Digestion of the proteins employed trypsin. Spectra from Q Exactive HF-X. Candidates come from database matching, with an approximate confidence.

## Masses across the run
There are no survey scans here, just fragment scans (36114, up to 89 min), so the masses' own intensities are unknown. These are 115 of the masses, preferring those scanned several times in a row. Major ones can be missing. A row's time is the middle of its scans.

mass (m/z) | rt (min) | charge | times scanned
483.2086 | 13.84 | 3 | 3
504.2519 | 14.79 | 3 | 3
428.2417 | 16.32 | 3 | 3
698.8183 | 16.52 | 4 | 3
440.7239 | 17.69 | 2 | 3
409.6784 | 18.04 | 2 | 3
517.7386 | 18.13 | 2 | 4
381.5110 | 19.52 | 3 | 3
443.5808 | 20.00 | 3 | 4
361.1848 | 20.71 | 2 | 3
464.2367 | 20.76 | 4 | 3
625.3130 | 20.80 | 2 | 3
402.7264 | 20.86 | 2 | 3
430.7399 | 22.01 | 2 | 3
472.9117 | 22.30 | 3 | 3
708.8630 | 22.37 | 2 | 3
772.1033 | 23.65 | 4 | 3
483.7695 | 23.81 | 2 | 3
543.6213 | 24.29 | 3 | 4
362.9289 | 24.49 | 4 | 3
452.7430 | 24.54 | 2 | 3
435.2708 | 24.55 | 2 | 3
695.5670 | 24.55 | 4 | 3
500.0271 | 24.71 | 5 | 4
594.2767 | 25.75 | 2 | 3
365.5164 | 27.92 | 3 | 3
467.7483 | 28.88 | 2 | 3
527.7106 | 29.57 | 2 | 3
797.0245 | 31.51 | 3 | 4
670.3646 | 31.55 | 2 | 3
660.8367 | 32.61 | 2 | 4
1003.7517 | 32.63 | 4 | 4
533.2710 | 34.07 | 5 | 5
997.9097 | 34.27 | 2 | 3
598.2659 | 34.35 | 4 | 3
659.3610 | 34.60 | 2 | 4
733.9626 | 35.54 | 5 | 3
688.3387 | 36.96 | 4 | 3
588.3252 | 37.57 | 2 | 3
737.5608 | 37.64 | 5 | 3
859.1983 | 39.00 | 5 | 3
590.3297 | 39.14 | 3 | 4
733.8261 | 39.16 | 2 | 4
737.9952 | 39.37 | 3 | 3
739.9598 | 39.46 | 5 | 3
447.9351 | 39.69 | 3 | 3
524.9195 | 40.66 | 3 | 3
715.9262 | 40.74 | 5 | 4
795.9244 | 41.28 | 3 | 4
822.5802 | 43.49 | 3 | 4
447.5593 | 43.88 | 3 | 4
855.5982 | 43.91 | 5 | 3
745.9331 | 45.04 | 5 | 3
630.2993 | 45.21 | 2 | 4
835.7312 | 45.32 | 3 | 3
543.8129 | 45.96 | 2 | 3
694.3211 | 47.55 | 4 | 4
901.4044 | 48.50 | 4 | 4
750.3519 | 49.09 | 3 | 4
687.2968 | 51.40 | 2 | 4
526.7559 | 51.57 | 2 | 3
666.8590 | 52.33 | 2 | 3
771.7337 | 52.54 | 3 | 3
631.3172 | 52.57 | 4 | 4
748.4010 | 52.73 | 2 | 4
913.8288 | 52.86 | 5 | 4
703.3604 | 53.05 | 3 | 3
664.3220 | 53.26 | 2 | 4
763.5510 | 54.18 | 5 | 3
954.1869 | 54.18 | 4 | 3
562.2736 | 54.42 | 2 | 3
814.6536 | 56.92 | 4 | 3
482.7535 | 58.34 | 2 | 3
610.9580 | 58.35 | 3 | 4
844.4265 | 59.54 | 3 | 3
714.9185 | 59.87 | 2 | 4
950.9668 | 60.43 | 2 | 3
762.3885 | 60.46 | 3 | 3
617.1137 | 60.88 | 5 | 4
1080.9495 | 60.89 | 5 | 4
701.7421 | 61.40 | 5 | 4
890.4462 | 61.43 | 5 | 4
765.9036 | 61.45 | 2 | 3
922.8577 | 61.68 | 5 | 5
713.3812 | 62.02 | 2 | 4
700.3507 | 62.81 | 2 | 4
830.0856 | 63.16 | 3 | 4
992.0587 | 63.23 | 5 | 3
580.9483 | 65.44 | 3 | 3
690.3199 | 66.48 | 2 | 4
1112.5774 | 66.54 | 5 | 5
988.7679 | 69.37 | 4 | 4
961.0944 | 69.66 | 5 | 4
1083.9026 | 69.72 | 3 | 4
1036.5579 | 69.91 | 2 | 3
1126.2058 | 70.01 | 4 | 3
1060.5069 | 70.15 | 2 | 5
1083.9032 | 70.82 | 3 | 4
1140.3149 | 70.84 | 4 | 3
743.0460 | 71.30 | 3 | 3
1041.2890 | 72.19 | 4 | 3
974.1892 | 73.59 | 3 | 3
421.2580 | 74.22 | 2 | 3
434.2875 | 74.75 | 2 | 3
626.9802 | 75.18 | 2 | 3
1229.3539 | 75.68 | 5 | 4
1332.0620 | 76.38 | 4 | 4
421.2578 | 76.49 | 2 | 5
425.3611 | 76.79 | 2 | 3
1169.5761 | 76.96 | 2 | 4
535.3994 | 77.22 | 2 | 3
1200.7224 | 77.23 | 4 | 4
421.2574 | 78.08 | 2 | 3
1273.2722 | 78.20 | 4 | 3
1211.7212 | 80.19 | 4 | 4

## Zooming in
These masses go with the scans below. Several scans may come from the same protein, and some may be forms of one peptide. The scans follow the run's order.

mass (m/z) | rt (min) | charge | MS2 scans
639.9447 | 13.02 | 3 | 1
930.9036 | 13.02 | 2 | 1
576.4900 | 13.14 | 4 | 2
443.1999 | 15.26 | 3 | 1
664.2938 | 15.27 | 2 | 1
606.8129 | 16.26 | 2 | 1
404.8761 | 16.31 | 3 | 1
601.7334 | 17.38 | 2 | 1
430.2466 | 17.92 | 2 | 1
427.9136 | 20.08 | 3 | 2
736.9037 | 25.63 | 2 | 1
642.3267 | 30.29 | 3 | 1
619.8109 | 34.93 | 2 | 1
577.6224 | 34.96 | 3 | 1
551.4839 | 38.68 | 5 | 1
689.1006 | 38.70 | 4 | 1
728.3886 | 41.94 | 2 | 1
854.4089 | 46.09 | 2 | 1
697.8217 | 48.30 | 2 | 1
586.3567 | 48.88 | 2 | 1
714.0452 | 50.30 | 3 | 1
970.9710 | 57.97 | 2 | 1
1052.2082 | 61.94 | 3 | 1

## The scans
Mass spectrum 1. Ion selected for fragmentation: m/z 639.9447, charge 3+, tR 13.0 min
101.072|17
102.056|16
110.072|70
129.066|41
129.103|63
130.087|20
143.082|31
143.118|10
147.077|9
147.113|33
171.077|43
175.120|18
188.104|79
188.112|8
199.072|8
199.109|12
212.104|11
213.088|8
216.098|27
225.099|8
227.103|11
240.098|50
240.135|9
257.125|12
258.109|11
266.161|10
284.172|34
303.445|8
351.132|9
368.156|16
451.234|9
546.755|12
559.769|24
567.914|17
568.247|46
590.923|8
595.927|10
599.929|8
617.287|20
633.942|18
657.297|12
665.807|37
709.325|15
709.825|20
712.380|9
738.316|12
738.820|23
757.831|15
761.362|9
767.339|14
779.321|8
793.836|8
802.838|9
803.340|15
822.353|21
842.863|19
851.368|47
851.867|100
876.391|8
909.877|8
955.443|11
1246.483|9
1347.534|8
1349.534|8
Possible identities:
#1 EQQDSPDGK[+57.0215]DSFQDHK - 70%
#2 none of these - 30%
Labelled peaks:
- imm Q, 101.072
- a1, 102.056
- imm H, 110.072
- y1-18, 129.103
- y1-17, 130.087
- y1, 147.113
- b2-18, 240.098
- b2, 258.109
- y2-18, 266.161
- y2, 284.172
- b3-18, 368.156
- y9^2+, 559.769
- y10^2+, 617.287
- prec-18^3+, 633.942
- y5-17, 657.297
- y11^2+, 665.807
- y12^2+, 709.325
- y12^2+ 13C, 709.825
- y13-18^2+, 757.831
- y6, 761.362
- y14-17^2+, 822.353
- y7, 876.391

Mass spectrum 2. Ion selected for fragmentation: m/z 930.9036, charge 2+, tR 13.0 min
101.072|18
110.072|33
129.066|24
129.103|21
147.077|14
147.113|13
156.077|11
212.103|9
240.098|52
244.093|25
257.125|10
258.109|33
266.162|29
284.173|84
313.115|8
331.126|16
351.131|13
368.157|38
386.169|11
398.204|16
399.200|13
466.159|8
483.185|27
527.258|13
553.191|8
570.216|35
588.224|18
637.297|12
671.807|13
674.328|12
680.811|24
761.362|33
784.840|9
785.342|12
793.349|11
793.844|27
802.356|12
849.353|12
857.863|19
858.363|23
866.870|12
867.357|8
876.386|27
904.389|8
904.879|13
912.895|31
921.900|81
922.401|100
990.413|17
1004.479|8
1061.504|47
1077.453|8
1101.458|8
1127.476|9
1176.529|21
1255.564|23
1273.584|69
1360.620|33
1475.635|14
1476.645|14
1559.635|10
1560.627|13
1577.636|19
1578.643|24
Possible identities:
#1 EQQDSPDGKDSFQDHK - 99%
Labelled peaks:
- imm Q, 101.072
- imm H, 110.072
- y1-18, 129.103
- y1, 147.113
- b2-18, 240.098
- int QD, 244.093
- int QQ, 257.125
- b2, 258.109
- y2-18, 266.162
- y2, 284.173
- int QDS-18, 313.115
- int QDS, 331.126
- b3-18, 368.157
- b3, 386.169
- int PDGK, 398.204
- y3, 399.200
- b4-18, 483.185
- y4, 527.258
- b5-18, 570.216
- b5, 588.224
- y11^2+, 637.297
- y12-18^2+, 671.807
- y5, 674.328
- y12^2+, 680.811
- y6, 761.362
- y14-18^2+, 793.349
- y14-17^2+, 793.844
- y14^2+, 802.356
- y7, 876.386
- prec-18^2+, 921.900
- prec-17^2+, 922.401
- y8, 1004.479
- y9, 1061.504
- y10, 1176.529
- y11-18, 1255.564
- y11, 1273.584
- y12, 1360.620
- y13, 1475.635
- y13 13C, 1476.645
- b14-18, 1559.635
- b14-17, 1560.627
- b14, 1577.636
- b14 13C, 1578.643

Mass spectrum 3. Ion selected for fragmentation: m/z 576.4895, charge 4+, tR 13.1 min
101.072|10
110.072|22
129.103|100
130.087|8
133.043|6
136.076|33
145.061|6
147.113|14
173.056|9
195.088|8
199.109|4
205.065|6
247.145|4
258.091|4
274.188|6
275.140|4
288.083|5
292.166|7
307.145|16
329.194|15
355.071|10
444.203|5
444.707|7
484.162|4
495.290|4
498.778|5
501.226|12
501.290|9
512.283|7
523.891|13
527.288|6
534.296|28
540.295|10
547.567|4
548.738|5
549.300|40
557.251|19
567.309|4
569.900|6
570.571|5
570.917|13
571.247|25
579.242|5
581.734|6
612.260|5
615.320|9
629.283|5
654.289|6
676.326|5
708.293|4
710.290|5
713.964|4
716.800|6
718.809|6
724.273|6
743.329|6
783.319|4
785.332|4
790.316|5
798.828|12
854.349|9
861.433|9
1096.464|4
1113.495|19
Possible identities:
#1 YKDGDQC[+57.0215]EGHPC[+57.0215]LNQGHC[+57.0215]K - 99%
Labelled peaks:
- imm Q, 101.072
- imm H, 110.072
- y1-18, 129.103
- y1-17, 130.087
- imm C(cam), 133.043
- imm Y, 136.076
- y1, 147.113
- b2-17, 275.140
- int DGD, 288.083
- b2, 292.166
- y2, 307.145
- y3, 444.203
- int C[+57.0215]EGH, 484.162
- y4, 501.226
- y9-17^2+, 548.738
- y9^2+, 557.251
- b5, 579.242
- y5-17, 612.260
- y5, 629.283
- y11^2+, 654.289
- y18^3+, 713.964
- y12^2+, 718.809
- b12^2+, 724.273
- y6, 743.329
- y13-17^2+, 790.316
- y13^2+, 798.828
- y14-17^2+, 854.349
- y9-17, 1096.464
- y9, 1113.495

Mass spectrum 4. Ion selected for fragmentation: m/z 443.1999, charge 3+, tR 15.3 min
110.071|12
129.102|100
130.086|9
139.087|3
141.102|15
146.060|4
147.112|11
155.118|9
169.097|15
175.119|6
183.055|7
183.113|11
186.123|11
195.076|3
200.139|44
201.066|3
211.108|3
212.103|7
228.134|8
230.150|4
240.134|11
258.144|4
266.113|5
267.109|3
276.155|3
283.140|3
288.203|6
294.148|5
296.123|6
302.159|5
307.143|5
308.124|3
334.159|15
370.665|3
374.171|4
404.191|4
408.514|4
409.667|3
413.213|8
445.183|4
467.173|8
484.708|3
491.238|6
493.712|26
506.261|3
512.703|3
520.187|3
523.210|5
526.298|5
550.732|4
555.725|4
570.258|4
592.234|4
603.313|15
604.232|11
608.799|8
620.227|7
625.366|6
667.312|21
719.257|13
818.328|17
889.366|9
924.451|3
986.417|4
Possible identities:
#1 NINPAVDHC[+57.0215]C[+57.0215]K - 99%
Labelled peaks:
- imm H, 110.071
- y1-18, 129.102
- y1-17, 130.086
- y1, 147.112
- a2, 200.139
- b2-17, 211.108
- b2, 228.134
- int NPA, 283.140
- y2, 307.143
- y6^2+, 409.667
- y7^2+, 445.183
- y3, 467.173
- y8-18^2+, 484.708
- y8^2+, 493.712
- y9^2+, 550.732
- y4, 604.232
- y5, 719.257
- y6, 818.328
- y7, 889.366
- y8, 986.417

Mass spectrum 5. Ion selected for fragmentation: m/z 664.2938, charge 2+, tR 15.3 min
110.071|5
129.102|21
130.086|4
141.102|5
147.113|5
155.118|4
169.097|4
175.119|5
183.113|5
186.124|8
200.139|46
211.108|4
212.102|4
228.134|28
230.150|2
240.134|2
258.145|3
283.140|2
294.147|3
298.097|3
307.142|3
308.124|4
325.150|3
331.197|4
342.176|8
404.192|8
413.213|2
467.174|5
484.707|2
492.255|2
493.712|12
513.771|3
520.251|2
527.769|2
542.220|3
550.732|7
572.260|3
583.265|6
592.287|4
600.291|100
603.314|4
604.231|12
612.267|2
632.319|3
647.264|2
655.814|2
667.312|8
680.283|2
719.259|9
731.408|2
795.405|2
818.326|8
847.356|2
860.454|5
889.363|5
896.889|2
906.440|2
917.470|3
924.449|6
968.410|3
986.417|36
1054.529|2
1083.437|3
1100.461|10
The same neutral mass as scan 4, in a different charge state and at about the same time. Recurring here: scan 4's y3, y4, y5, y6, y7, y8, y8^2+ and y9^2+.
Possible identities:
#1 NINPAVDHC[+57.0215]C[+57.0215]K - 90%
Labelled peaks:
- imm H, 110.071
- y1-18, 129.102
- y1-17, 130.086
- int PA-28, 141.102
- y1, 147.113
- int PA, 169.097
- a2, 200.139
- b2-17, 211.108
- int NP, 212.102
- b2, 228.134
- int NPA, 283.140
- int HC[+57.0215], 298.097
- y2, 307.142
- b3-17, 325.150
- b3, 342.176
- y3, 467.174
- y8-18^2+, 484.707
- b5-18, 492.255
- y8^2+, 493.712
- int PAVDH, 520.251
- y9-17^2+, 542.220
- y9^2+, 550.732
- y4, 604.231
- int PAVDHC[+57.0215], 680.283
- y5, 719.259
- y6, 818.326
- y7, 889.363
- y8-18, 968.410
- y8, 986.417
- y9-17, 1083.437
- y9, 1100.461

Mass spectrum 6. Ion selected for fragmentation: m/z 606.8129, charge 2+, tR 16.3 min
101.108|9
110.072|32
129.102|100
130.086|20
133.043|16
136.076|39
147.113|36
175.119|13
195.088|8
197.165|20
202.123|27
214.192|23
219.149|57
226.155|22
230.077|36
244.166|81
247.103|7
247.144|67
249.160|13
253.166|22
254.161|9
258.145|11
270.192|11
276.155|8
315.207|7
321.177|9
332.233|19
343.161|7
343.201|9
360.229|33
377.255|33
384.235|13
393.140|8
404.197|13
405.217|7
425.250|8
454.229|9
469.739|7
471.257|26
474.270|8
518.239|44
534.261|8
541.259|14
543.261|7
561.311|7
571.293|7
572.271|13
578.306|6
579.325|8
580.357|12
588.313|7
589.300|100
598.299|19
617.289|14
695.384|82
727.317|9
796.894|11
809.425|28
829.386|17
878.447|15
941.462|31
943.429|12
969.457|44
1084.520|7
Possible identities:
#1 IRNPVDNC[+57.0215]PK - 99%
Labelled peaks:
- imm K, 101.108
- y1-18, 129.102
- y1-17, 130.086
- imm C(cam), 133.043
- y1, 147.113
- y2-18, 226.155
- y2, 244.166
- b2-17, 253.166
- b2, 270.192
- b3, 384.235
- y3, 404.197
- b7^2+, 405.217
- y4, 518.239
- y9-18^2+, 541.259
- b5, 580.357
- prec-17^2+, 598.299
- b6, 695.384
- b7, 809.425
- y7, 829.386
- a8, 941.462
- y8, 943.429
- b8, 969.457

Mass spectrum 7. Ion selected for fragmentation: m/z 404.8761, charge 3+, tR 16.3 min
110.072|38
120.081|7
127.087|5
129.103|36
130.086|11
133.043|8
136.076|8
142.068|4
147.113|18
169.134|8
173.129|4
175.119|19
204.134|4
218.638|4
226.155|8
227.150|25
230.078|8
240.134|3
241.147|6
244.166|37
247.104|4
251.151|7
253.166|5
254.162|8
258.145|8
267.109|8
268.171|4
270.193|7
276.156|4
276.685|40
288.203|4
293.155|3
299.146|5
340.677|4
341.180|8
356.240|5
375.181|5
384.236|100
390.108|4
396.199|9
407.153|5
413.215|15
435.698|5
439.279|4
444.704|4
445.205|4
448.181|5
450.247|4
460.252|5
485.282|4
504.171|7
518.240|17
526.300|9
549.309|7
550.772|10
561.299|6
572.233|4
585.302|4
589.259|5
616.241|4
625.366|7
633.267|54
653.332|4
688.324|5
Same neutral mass as scan 6, at another charge and at about the same time. The peaks in common include scan 6's b2, b3, y1, y2 and y4.
Possible identities:
#1 IRNPVDNC[+57.0215]PK - 99%
Labelled peaks:
- b2-17^2+, 127.087
- y1-18, 129.103
- y1-17, 130.086
- imm C(cam), 133.043
- y1, 147.113
- y2-18, 226.155
- b4^2+, 241.147
- y2, 244.166
- b2-17, 253.166
- b2, 270.193
- a3, 356.240
- b3, 384.236
- int DNC[+57.0215], 390.108
- y4, 518.240
- y5-17, 616.241
- y5, 633.267

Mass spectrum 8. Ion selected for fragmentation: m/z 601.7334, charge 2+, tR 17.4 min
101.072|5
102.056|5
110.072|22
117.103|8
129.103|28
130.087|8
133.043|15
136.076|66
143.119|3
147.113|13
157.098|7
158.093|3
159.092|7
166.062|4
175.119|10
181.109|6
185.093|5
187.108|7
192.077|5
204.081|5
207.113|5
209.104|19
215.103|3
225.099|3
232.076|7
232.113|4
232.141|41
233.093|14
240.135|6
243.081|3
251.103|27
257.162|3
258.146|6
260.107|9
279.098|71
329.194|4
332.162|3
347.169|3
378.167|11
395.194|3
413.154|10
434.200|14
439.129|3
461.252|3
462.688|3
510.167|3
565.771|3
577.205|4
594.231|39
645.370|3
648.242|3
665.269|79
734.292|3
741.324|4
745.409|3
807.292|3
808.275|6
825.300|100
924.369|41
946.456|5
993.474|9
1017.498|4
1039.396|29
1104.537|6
Possible identities:
#1 YDVC[+57.0215]AC[+57.0215]SDGR - 99%
Labelled peaks:
- imm C(cam), 133.043
- imm Y, 136.076
- y1-17, 158.093
- y1, 175.119
- int DV-28, 187.108
- int C[+57.0215]A-28, 204.081
- int DV, 215.103
- int C[+57.0215]A, 232.076
- int VC[+57.0215]-28, 232.113
- y2, 232.141
- a2, 251.103
- int VC[+57.0215], 260.107
- b2, 279.098
- y3, 347.169
- b3, 378.167
- y7^2+, 413.154
- y4, 434.200
- y8^2+, 462.688
- y5-17, 577.205
- y5, 594.231
- y6-17, 648.242
- y6, 665.269
- y7-18, 807.292
- y7-17, 808.275
- y7, 825.300
- y8, 924.369
- y9, 1039.396

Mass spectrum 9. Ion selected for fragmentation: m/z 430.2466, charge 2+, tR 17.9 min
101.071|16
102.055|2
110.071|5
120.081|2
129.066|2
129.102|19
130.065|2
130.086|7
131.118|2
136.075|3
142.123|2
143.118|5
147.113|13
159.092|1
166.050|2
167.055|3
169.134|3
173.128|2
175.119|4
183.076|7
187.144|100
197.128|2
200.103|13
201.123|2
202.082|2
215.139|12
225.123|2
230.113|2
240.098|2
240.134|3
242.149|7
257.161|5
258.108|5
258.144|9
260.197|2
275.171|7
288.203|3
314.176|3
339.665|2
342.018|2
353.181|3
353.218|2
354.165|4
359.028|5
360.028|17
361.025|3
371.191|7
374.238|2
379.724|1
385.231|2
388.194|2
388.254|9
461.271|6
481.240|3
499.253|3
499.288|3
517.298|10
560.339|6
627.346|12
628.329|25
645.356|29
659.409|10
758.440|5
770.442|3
Possible identities:
#1 TLQELQK - 99%
Labelled peaks:
- imm Q, 101.071
- imm E, 102.055
- y1-18, 129.102
- y1-17, 130.086
- y1, 147.113
- a2, 187.144
- b2-18, 197.128
- b2, 215.139
- int QE-28, 230.113
- int QE-18, 240.098
- int LQ, 242.149
- y2-18, 257.161
- int QE, 258.108
- y2-17, 258.144
- y2, 275.171
- y5-18^2+, 314.176
- int LQE-18, 353.181
- int LQE, 371.191
- y6^2+, 379.724
- y3, 388.254
- int QELQ, 499.253
- y4-18, 499.288
- y4, 517.298
- y5-18, 627.346
- y5-17, 628.329
- y5, 645.356
- y6, 758.440

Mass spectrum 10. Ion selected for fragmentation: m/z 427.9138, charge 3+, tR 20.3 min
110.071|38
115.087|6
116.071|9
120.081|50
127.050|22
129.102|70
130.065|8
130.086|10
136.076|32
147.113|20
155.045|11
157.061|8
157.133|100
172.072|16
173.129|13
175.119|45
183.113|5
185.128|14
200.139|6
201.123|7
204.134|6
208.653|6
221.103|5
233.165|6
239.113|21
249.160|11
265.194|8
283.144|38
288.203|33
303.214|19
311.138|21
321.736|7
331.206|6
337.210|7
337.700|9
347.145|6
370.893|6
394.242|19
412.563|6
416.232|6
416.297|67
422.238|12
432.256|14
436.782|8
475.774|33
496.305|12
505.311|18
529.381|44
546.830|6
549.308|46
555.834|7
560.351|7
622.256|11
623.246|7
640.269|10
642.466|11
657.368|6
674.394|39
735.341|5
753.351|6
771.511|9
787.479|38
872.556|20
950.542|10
Possible identities:
#1 AIFYINKEKR - 99%
Labelled peaks:
- imm F, 120.081
- imm Y, 136.076
- a2, 157.133
- y1, 175.119
- b2, 185.128
- int FY-28, 283.144
- y2, 303.214
- int FY, 311.138
- y5^2+, 337.700
- y6^2+, 394.242
- prec-17^3+, 422.238
- y3, 432.256
- y7^2+, 475.774
- y8^2+, 549.308
- y4, 560.351
- y5-17, 657.368
- y5, 674.394
- y6, 787.479
- y7, 950.542

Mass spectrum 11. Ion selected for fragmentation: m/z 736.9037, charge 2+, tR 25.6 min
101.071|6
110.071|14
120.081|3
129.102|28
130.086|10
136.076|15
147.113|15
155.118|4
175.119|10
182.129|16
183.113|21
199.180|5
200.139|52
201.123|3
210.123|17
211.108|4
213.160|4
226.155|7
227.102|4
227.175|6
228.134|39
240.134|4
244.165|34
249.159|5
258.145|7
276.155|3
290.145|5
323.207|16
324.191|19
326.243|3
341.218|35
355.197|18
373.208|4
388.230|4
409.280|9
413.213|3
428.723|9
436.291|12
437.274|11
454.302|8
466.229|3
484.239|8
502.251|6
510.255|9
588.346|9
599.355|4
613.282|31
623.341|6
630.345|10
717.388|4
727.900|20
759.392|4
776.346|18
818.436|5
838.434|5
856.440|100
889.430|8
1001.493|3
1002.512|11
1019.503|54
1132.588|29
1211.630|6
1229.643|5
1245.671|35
Possible identities:
#1 QVLLYPEKEEPK - 99%
Labelled peaks:
- a1, 101.071
- y1-18, 129.102
- y1-17, 130.086
- imm Y, 136.076
- y1, 147.113
- int LL-28, 199.180
- a2, 200.139
- b2-18, 210.123
- b2-17, 211.108
- int VL, 213.160
- y2-18, 226.155
- int PE, 227.102
- int LL, 227.175
- b2, 228.134
- int EK-18, 240.134
- y2, 244.165
- int EK, 258.145
- b3-18, 323.207
- b3-17, 324.191
- int VLL, 326.243
- b3, 341.218
- y3-18, 355.197
- y3, 373.208
- y7^2+, 428.723
- b4-18, 436.291
- b4-17, 437.274
- b4, 454.302
- y4-18, 484.239
- y4, 502.251
- y8^2+, 510.255
- b5-18, 599.355
- int PEKEE, 613.282
- y10^2+, 623.341
- y5, 630.345
- prec-18^2+, 727.900
- y6, 759.392
- y7-18, 838.434
- y7, 856.440
- y8-18, 1001.493
- y8, 1019.503
- y9, 1132.588
- b10-18, 1211.630
- b10, 1229.643
- y10, 1245.671

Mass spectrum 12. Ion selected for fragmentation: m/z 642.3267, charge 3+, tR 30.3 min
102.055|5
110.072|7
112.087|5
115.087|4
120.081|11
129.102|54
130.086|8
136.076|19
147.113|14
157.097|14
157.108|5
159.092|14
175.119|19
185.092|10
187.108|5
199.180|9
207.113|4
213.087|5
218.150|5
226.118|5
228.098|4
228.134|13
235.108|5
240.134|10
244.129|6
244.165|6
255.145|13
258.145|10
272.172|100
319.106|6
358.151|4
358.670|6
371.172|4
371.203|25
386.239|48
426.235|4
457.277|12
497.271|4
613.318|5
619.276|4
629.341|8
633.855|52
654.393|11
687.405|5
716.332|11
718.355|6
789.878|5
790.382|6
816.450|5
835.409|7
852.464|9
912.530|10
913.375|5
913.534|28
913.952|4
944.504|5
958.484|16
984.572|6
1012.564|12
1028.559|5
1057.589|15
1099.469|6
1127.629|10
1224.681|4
Possible identities:
#1 VGVSFYADKPEVTQEQK - 90%
Labelled peaks:
- imm E, 102.055
- imm F, 120.081
- a2, 129.102
- y1-17, 130.086
- imm Y, 136.076
- y1, 147.113
- b2, 157.097
- int GVS-18, 226.118
- int GVS, 244.129
- y2-17, 258.145
- y12^2+, 718.355
- y14^2+, 835.409
- y8, 958.484

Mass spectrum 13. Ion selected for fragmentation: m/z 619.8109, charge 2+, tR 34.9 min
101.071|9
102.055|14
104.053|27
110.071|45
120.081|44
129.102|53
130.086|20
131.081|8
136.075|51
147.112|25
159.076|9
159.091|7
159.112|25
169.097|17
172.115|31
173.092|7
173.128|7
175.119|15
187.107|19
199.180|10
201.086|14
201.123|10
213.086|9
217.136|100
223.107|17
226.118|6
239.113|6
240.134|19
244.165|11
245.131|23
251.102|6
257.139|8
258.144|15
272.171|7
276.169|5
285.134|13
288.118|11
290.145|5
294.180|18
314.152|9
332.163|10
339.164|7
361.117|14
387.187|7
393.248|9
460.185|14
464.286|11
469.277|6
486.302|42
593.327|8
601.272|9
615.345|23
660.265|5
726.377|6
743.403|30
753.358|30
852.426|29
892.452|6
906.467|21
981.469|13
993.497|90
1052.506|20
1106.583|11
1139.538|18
Possible identities:
#1 VSAEVC[+57.0215]EAVFK - 99%
Labelled peaks:
- imm E, 102.055
- imm F, 120.081
- y1-18, 129.102
- y1-17, 130.086
- y1, 147.112
- a2, 159.112
- b2-18, 169.097
- b2, 187.107
- b3-18, 240.134
- b3, 258.144
- y2-18, 276.169
- int SAE, 288.118
- y2, 294.180
- int C[+57.0215]EA, 361.117
- b4, 387.187
- y3, 393.248
- int AEVC[+57.0215], 460.185
- y4, 464.286
- y5, 593.327
- y6, 753.358
- y7, 852.426
- y8, 981.469
- y9, 1052.506
- y10, 1139.538

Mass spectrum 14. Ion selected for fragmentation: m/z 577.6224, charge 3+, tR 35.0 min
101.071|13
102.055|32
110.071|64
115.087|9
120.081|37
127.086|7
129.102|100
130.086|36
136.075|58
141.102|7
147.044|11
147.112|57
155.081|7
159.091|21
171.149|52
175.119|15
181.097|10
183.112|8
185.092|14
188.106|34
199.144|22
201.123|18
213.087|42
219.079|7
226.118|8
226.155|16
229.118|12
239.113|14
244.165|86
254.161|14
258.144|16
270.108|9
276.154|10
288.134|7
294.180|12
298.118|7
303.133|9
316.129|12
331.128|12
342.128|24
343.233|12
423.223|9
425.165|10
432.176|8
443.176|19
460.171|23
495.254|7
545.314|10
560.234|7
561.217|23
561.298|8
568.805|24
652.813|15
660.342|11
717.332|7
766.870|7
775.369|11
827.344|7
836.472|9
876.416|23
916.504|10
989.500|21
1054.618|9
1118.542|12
Possible identities:
#1 VVVEWELTDDKNQR - 90%
Labelled peaks:
- imm Q, 101.071
- imm E, 102.055
- imm W, 159.091
- a2, 171.149
- y1, 175.119
- b2, 199.144
- y8^2+, 495.254
- y4, 545.314
- y10^2+, 652.813
- y5, 660.342
- y11^2+, 717.332
- y12^2+, 766.870
- y6, 775.369
- y7, 876.416
- y8, 989.500
- y9, 1118.542

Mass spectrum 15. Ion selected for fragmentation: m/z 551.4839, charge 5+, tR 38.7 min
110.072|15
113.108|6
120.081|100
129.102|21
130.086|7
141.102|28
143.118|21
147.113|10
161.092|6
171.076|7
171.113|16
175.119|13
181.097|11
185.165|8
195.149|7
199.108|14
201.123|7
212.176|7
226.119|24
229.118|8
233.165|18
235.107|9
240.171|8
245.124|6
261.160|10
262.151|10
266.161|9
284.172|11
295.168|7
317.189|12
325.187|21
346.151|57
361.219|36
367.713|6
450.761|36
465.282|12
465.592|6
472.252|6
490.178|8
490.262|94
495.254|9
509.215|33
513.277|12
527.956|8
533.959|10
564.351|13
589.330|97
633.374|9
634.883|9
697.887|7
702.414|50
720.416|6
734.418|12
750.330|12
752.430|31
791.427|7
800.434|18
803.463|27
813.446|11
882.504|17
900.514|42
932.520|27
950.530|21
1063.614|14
Possible identities:
#1 IFTSDADFSGITDDHKLAVSHVIHK - 90%
Labelled peaks:
- imm H, 110.072
- imm F, 120.081
- y1-18, 129.102
- y1-17, 130.086
- y1, 147.113
- a2, 233.165
- b2, 261.160
- y2-18, 266.161
- y2, 284.172
- y14^3+, 533.959
- y11^2+, 634.883
- y6, 720.416
- b7, 750.330
- y14-18^2+, 791.427
- y14^2+, 800.434

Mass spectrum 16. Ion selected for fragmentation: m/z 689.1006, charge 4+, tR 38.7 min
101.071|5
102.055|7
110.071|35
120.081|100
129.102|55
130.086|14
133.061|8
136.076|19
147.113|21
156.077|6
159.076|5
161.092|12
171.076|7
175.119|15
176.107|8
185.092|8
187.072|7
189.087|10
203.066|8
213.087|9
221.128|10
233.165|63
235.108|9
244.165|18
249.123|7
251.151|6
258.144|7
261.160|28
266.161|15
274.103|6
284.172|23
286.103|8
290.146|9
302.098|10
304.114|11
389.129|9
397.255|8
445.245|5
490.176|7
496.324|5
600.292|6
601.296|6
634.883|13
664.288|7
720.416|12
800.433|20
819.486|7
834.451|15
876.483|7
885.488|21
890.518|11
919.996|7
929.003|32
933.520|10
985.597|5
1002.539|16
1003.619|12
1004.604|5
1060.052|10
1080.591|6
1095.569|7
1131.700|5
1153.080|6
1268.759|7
The same neutral mass as scan 15, at another charge and at about the same time. Shared peaks include scan 15's b2, y1, y2, y6, y11^2+ and y14^2+.
Possible identities:
#1 IFTSDADFSGITDDHKLAVSHVIHK - 99%
Labelled peaks:
- imm H, 110.071
- imm F, 120.081
- y1-18, 129.102
- y1-17, 130.086
- y1, 147.113
- int DA-28, 159.076
- int TS-28, 161.092
- int TS-18, 171.076
- int DA, 187.072
- int TS, 189.087
- int SD, 203.066
- int FT-28, 221.128
- a2, 233.165
- int FS, 235.108
- int FT, 249.123
- int IH, 251.151
- int SGI, 258.144
- b2, 261.160
- y2-18, 266.161
- int SDA, 274.103
- y2, 284.172
- int TSD-18, 286.103
- int DAD, 302.098
- int TSD, 304.114
- int SDAD, 389.129
- y3, 397.255
- y4, 496.324
- y11^2+, 634.883
- y6, 720.416
- y14^2+, 800.433
- y7, 819.486
- y16-18^2+, 876.483
- y16^2+, 885.488
- y8, 890.518
- y17-18^2+, 919.996
- y17^2+, 929.003
- y9-18, 985.597
- y18^2+, 1002.539
- y19^2+, 1060.052
- y20^2+, 1095.569
- y10, 1131.700
- y21^2+, 1153.080
- y11, 1268.759

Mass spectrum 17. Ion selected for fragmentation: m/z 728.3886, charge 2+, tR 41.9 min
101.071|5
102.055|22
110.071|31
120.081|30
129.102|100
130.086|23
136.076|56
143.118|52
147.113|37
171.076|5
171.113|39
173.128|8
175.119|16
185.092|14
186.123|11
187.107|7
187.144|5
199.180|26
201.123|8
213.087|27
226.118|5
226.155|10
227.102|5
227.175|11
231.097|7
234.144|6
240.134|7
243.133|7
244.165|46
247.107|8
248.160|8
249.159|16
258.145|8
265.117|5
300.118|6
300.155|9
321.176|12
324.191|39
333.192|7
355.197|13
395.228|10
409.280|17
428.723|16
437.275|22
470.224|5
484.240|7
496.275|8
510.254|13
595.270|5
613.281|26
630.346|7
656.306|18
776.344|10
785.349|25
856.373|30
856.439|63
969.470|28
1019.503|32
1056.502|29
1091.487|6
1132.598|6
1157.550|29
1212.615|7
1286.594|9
Compared with scan 11, the neutral mass is about 17.03 Da lighter. The peaks in common include scan 11's y1, y2, y5, y7, y7^2+, y8 and y8^2+. Shifted by that mass: scan 11's b3 to 324.191, b4 to 437.275, b10 to 1212.615.
Possible identities:
#1 [-17.0265]-QVLLYPEKEEPK - 99%
Labelled peaks:
- imm Q, 101.071
- imm E, 102.055
- y1-18, 129.102
- y1-17, 130.086
- imm Y, 136.076
- y1, 147.113
- y2-18, 226.155
- y2, 244.165
- b3, 324.191
- y3-18, 355.197
- a4, 409.280
- y7^2+, 428.723
- b4, 437.275
- y4-18, 484.240
- y8^2+, 510.254
- int PEKEE, 613.281
- y5, 630.346
- y7, 856.439
- y8, 1019.503
- b10, 1212.615

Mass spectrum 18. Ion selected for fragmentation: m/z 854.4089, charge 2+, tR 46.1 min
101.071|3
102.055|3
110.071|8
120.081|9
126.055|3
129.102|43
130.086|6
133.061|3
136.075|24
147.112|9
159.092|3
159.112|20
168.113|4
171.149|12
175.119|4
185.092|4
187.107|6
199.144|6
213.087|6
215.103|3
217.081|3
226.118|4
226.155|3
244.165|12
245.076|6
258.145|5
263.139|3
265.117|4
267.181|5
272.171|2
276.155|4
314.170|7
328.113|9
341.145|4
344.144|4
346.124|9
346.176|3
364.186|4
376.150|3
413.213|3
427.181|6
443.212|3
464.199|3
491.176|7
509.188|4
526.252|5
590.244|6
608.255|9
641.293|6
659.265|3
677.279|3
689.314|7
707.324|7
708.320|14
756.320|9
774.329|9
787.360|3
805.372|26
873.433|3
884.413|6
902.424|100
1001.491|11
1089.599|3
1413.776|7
Possible identities:
#1 VVDETYVPPPFSDDK - 99%
Labelled peaks:
- imm E, 102.055
- imm F, 120.081
- y1-18, 129.102
- y1-17, 130.086
- imm Y, 136.075
- y1, 147.112
- a2, 171.149
- int VD-28, 187.107
- b2, 199.144
- int VD, 215.103
- int DE-28, 217.081
- int DE, 245.076
- int YV, 263.139
- int TY, 265.117
- b3, 314.170
- int DET-18, 328.113
- int VDE, 344.144
- int DET, 346.124
- int TYV-18, 346.176
- int TYV, 364.186
- b4, 443.212
- y4, 464.199
- int DETY, 509.188
- b5-18, 526.252
- int PPPFSD, 641.293
- int PPFSDD, 659.265
- b6-18, 689.314
- b6, 707.324
- y6, 708.320
- y7-18, 787.360
- y7, 805.372
- y8-18, 884.413
- y8, 902.424
- y9, 1001.491

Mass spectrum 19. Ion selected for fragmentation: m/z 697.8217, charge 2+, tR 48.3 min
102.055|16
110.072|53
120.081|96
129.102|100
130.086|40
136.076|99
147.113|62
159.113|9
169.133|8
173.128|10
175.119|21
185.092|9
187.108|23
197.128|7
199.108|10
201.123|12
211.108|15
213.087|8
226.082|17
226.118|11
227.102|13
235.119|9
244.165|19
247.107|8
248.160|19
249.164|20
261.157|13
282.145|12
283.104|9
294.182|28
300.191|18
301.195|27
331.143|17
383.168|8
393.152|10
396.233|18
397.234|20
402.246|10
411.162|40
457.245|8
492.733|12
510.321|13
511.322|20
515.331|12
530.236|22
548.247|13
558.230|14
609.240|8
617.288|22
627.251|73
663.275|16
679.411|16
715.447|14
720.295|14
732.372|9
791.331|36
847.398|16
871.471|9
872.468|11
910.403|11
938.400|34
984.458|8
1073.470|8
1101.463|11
Possible identities:
#1 LN[-17.0265]AEHDGAFYFK - 75%
#2 none of these - 25%
Labelled peaks:
- imm E, 102.055
- imm H, 110.072
- imm F, 120.081
- y1-18, 129.102
- y1-17, 130.086
- imm Y, 136.076
- y1, 147.113
- b2, 211.108
- b3, 282.145
- y2, 294.182
- y3, 457.245
- y8^2+, 492.733
- b5-18, 530.236
- b5, 548.247
- b6, 663.275
- b7, 720.295
- y6, 732.372
- b8, 791.331
- y7, 847.398
- a9, 910.403
- b9, 938.400
- y8, 984.458
- a10, 1073.470
- b10, 1101.463

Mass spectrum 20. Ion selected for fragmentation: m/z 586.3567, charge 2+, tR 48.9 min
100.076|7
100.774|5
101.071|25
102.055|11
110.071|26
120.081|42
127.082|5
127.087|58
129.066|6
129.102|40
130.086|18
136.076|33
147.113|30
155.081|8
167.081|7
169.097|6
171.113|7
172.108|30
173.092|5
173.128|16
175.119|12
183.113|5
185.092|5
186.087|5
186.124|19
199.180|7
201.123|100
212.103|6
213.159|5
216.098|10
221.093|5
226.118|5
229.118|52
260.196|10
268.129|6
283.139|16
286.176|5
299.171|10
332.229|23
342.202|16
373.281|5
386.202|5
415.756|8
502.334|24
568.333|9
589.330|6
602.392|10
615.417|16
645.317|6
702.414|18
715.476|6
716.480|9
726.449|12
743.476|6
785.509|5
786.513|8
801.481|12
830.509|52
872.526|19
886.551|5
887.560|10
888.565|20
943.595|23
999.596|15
Possible identities:
#1 DILSQLGIK[+57.0215]K - 90%
Labelled peaks:
- imm Q, 101.071
- y1-18, 129.102
- y1-17, 130.086
- y1, 147.113
- a2, 201.123
- b2, 229.118
- int QLG, 299.171
- y2, 332.229
- b3, 342.202
- int SQLG, 386.202
- y7^2+, 415.756
- y4, 502.334
- y5, 615.417
- y6-17, 726.449
- y6, 743.476
- y7, 830.509
- y8, 943.595

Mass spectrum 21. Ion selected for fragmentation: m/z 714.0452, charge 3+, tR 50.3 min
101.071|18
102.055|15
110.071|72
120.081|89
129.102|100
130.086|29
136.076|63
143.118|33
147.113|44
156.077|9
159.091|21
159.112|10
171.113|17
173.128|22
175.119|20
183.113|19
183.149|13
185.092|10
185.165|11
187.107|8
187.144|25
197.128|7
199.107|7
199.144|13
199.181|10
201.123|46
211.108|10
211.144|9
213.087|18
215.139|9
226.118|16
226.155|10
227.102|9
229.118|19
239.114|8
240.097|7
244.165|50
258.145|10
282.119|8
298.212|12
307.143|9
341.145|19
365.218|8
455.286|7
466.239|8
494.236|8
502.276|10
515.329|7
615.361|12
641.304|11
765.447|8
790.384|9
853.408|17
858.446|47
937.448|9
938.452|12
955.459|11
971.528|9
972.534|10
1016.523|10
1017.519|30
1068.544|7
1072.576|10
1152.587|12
Possible identities:
#1 EVVTNHAGFLTIGADLHFAK - 90%
Labelled peaks:
- a1, 102.055
- imm H, 110.071
- imm F, 120.081
- y1-18, 129.102
- y1-17, 130.086
- int IG-28, 143.118
- y1, 147.113
- int IG, 171.113
- y3^2+, 183.113
- int LT-28, 187.144
- int LT-18, 197.128
- int VV, 199.144
- a2, 201.123
- b2-18, 211.108
- int LT, 215.139
- b2, 229.118
- y3, 365.218
- y4, 502.276
- y5, 615.361
- b8-18, 790.384
- y8, 858.446
- b9-18, 937.448
- b9, 955.459
- y9, 971.528
- y9 13C, 972.534
- b10, 1068.544
- y10, 1072.576

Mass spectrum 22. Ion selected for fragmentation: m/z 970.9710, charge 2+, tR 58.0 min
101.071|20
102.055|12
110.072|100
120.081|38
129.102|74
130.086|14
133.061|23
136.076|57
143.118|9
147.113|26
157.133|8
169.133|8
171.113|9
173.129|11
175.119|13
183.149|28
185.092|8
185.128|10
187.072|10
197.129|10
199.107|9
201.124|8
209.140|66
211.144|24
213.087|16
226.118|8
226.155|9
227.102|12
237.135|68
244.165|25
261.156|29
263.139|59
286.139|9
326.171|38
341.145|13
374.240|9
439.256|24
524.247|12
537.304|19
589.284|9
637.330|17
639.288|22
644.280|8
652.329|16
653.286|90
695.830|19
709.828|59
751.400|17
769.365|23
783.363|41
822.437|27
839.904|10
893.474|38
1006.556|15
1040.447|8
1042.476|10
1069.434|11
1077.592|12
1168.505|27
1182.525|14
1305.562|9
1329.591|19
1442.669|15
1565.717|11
Possible identities:
#1 HVSEAIC[+57.0215]NEQHLFLPF - 99%
Labelled peaks:
- imm Q, 101.071
- imm E, 102.055
- imm H, 110.072
- imm F, 120.081
- int AI-28, 157.133
- int LP-28, 183.149
- int AI, 185.128
- a2, 209.140
- int LP, 211.144
- b2, 237.135
- y2, 263.139
- b5, 524.247
- b6, 637.330
- b11-18^2+, 644.280
- b11^2+, 653.286
- b12^2+, 709.828
- b13^2+, 783.363
- b14^2+, 839.904
- b9, 1040.447
- b10, 1168.505
- b11, 1305.562
- b13, 1565.717

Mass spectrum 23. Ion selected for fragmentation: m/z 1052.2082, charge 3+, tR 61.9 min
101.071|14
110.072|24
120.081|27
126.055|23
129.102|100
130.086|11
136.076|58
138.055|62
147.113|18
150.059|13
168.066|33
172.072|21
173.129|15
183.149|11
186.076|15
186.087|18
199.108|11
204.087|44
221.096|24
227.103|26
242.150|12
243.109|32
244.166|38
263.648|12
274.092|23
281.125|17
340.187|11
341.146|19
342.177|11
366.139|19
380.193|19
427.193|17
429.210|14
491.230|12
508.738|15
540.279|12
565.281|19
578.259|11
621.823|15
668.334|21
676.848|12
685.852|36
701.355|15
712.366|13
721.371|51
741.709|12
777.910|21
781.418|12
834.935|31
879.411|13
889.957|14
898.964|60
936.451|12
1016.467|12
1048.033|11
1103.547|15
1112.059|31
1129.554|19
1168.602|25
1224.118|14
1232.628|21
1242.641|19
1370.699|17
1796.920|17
Possible identities:
#1 EIHHSFQHLLQALNQPSNQLQLSVGNAM - 90%
Labelled peaks:
- imm Q, 101.071
- imm H, 110.072
- imm F, 120.081
- y1, 150.059
- int GN, 172.072
- int NA, 186.087
- y2, 221.096
- int LQ, 242.150
- int NQ, 243.109
- int VGNA, 342.177
- b3, 380.193
- int NQPS, 427.193
- y5, 491.230
- b8^2+, 508.738
- int PSNQL, 540.279
- b9^2+, 565.281
- y6, 578.259
- b10^2+, 621.823
- int PSNQLQ, 668.334
- b11-18^2+, 676.848
- b11^2+, 685.852
- b12-18^2+, 712.366
- b12^2+, 721.371
- b13^2+, 777.910
- b14^2+, 834.935
- b7, 879.411
- b15-18^2+, 889.957
- b15^2+, 898.964
- b8, 1016.467
- b18^2+, 1048.033
- b19-17^2+, 1103.547
- b19^2+, 1112.059
- b9, 1129.554
- b20^2+, 1168.602
- b21-17^2+, 1224.118
- b21^2+, 1232.628
- b10, 1242.641
- b11, 1370.699
- b15, 1796.920

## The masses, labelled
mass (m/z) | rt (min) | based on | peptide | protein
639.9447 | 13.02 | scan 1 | EQQDSPDGK[+57.0215]DSFQDHK (uncertain) | -
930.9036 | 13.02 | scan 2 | EQQDSPDGKDSFQDHK | -
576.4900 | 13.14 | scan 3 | YKDGDQC[+57.0215]EGHPC[+57.0215]LNQGHC[+57.0215]K | -
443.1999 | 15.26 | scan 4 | NINPAVDHC[+57.0215]C[+57.0215]K | -
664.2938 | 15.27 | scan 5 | NINPAVDHC[+57.0215]C[+57.0215]K | -
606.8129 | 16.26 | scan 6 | IRNPVDNC[+57.0215]PK | -
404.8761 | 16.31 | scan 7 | IRNPVDNC[+57.0215]PK | -
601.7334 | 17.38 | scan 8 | YDVC[+57.0215]AC[+57.0215]SDGR | -
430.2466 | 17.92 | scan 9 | TLQELQK | -
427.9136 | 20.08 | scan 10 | AIFYINKEKR | -
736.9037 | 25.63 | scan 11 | QVLLYPEKEEPK | -
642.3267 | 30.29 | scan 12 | VGVSFYADKPEVTQEQK | -
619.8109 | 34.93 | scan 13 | VSAEVC[+57.0215]EAVFK | -
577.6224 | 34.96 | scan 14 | VVVEWELTDDKNQR | -
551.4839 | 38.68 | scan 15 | IFTSDADFSGITDDHKLAVSHVIHK | -
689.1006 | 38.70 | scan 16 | IFTSDADFSGITDDHKLAVSHVIHK | -
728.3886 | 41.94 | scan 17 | [-17.0265]-QVLLYPEKEEPK | -
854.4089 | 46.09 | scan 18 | VVDETYVPPPFSDDK | -
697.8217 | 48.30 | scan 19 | LN[-17.0265]AEHDGAFYFK (uncertain) | -
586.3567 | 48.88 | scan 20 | DILSQLGIK[+57.0215]K | -
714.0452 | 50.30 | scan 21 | EVVTNHAGFLTIGADLHFAK | PLTP
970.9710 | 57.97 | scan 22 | HVSEAIC[+57.0215]NEQHLFLPF | -
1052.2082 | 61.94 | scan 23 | EIHHSFQHLLQALNQPSNQLQLSVGNAM | -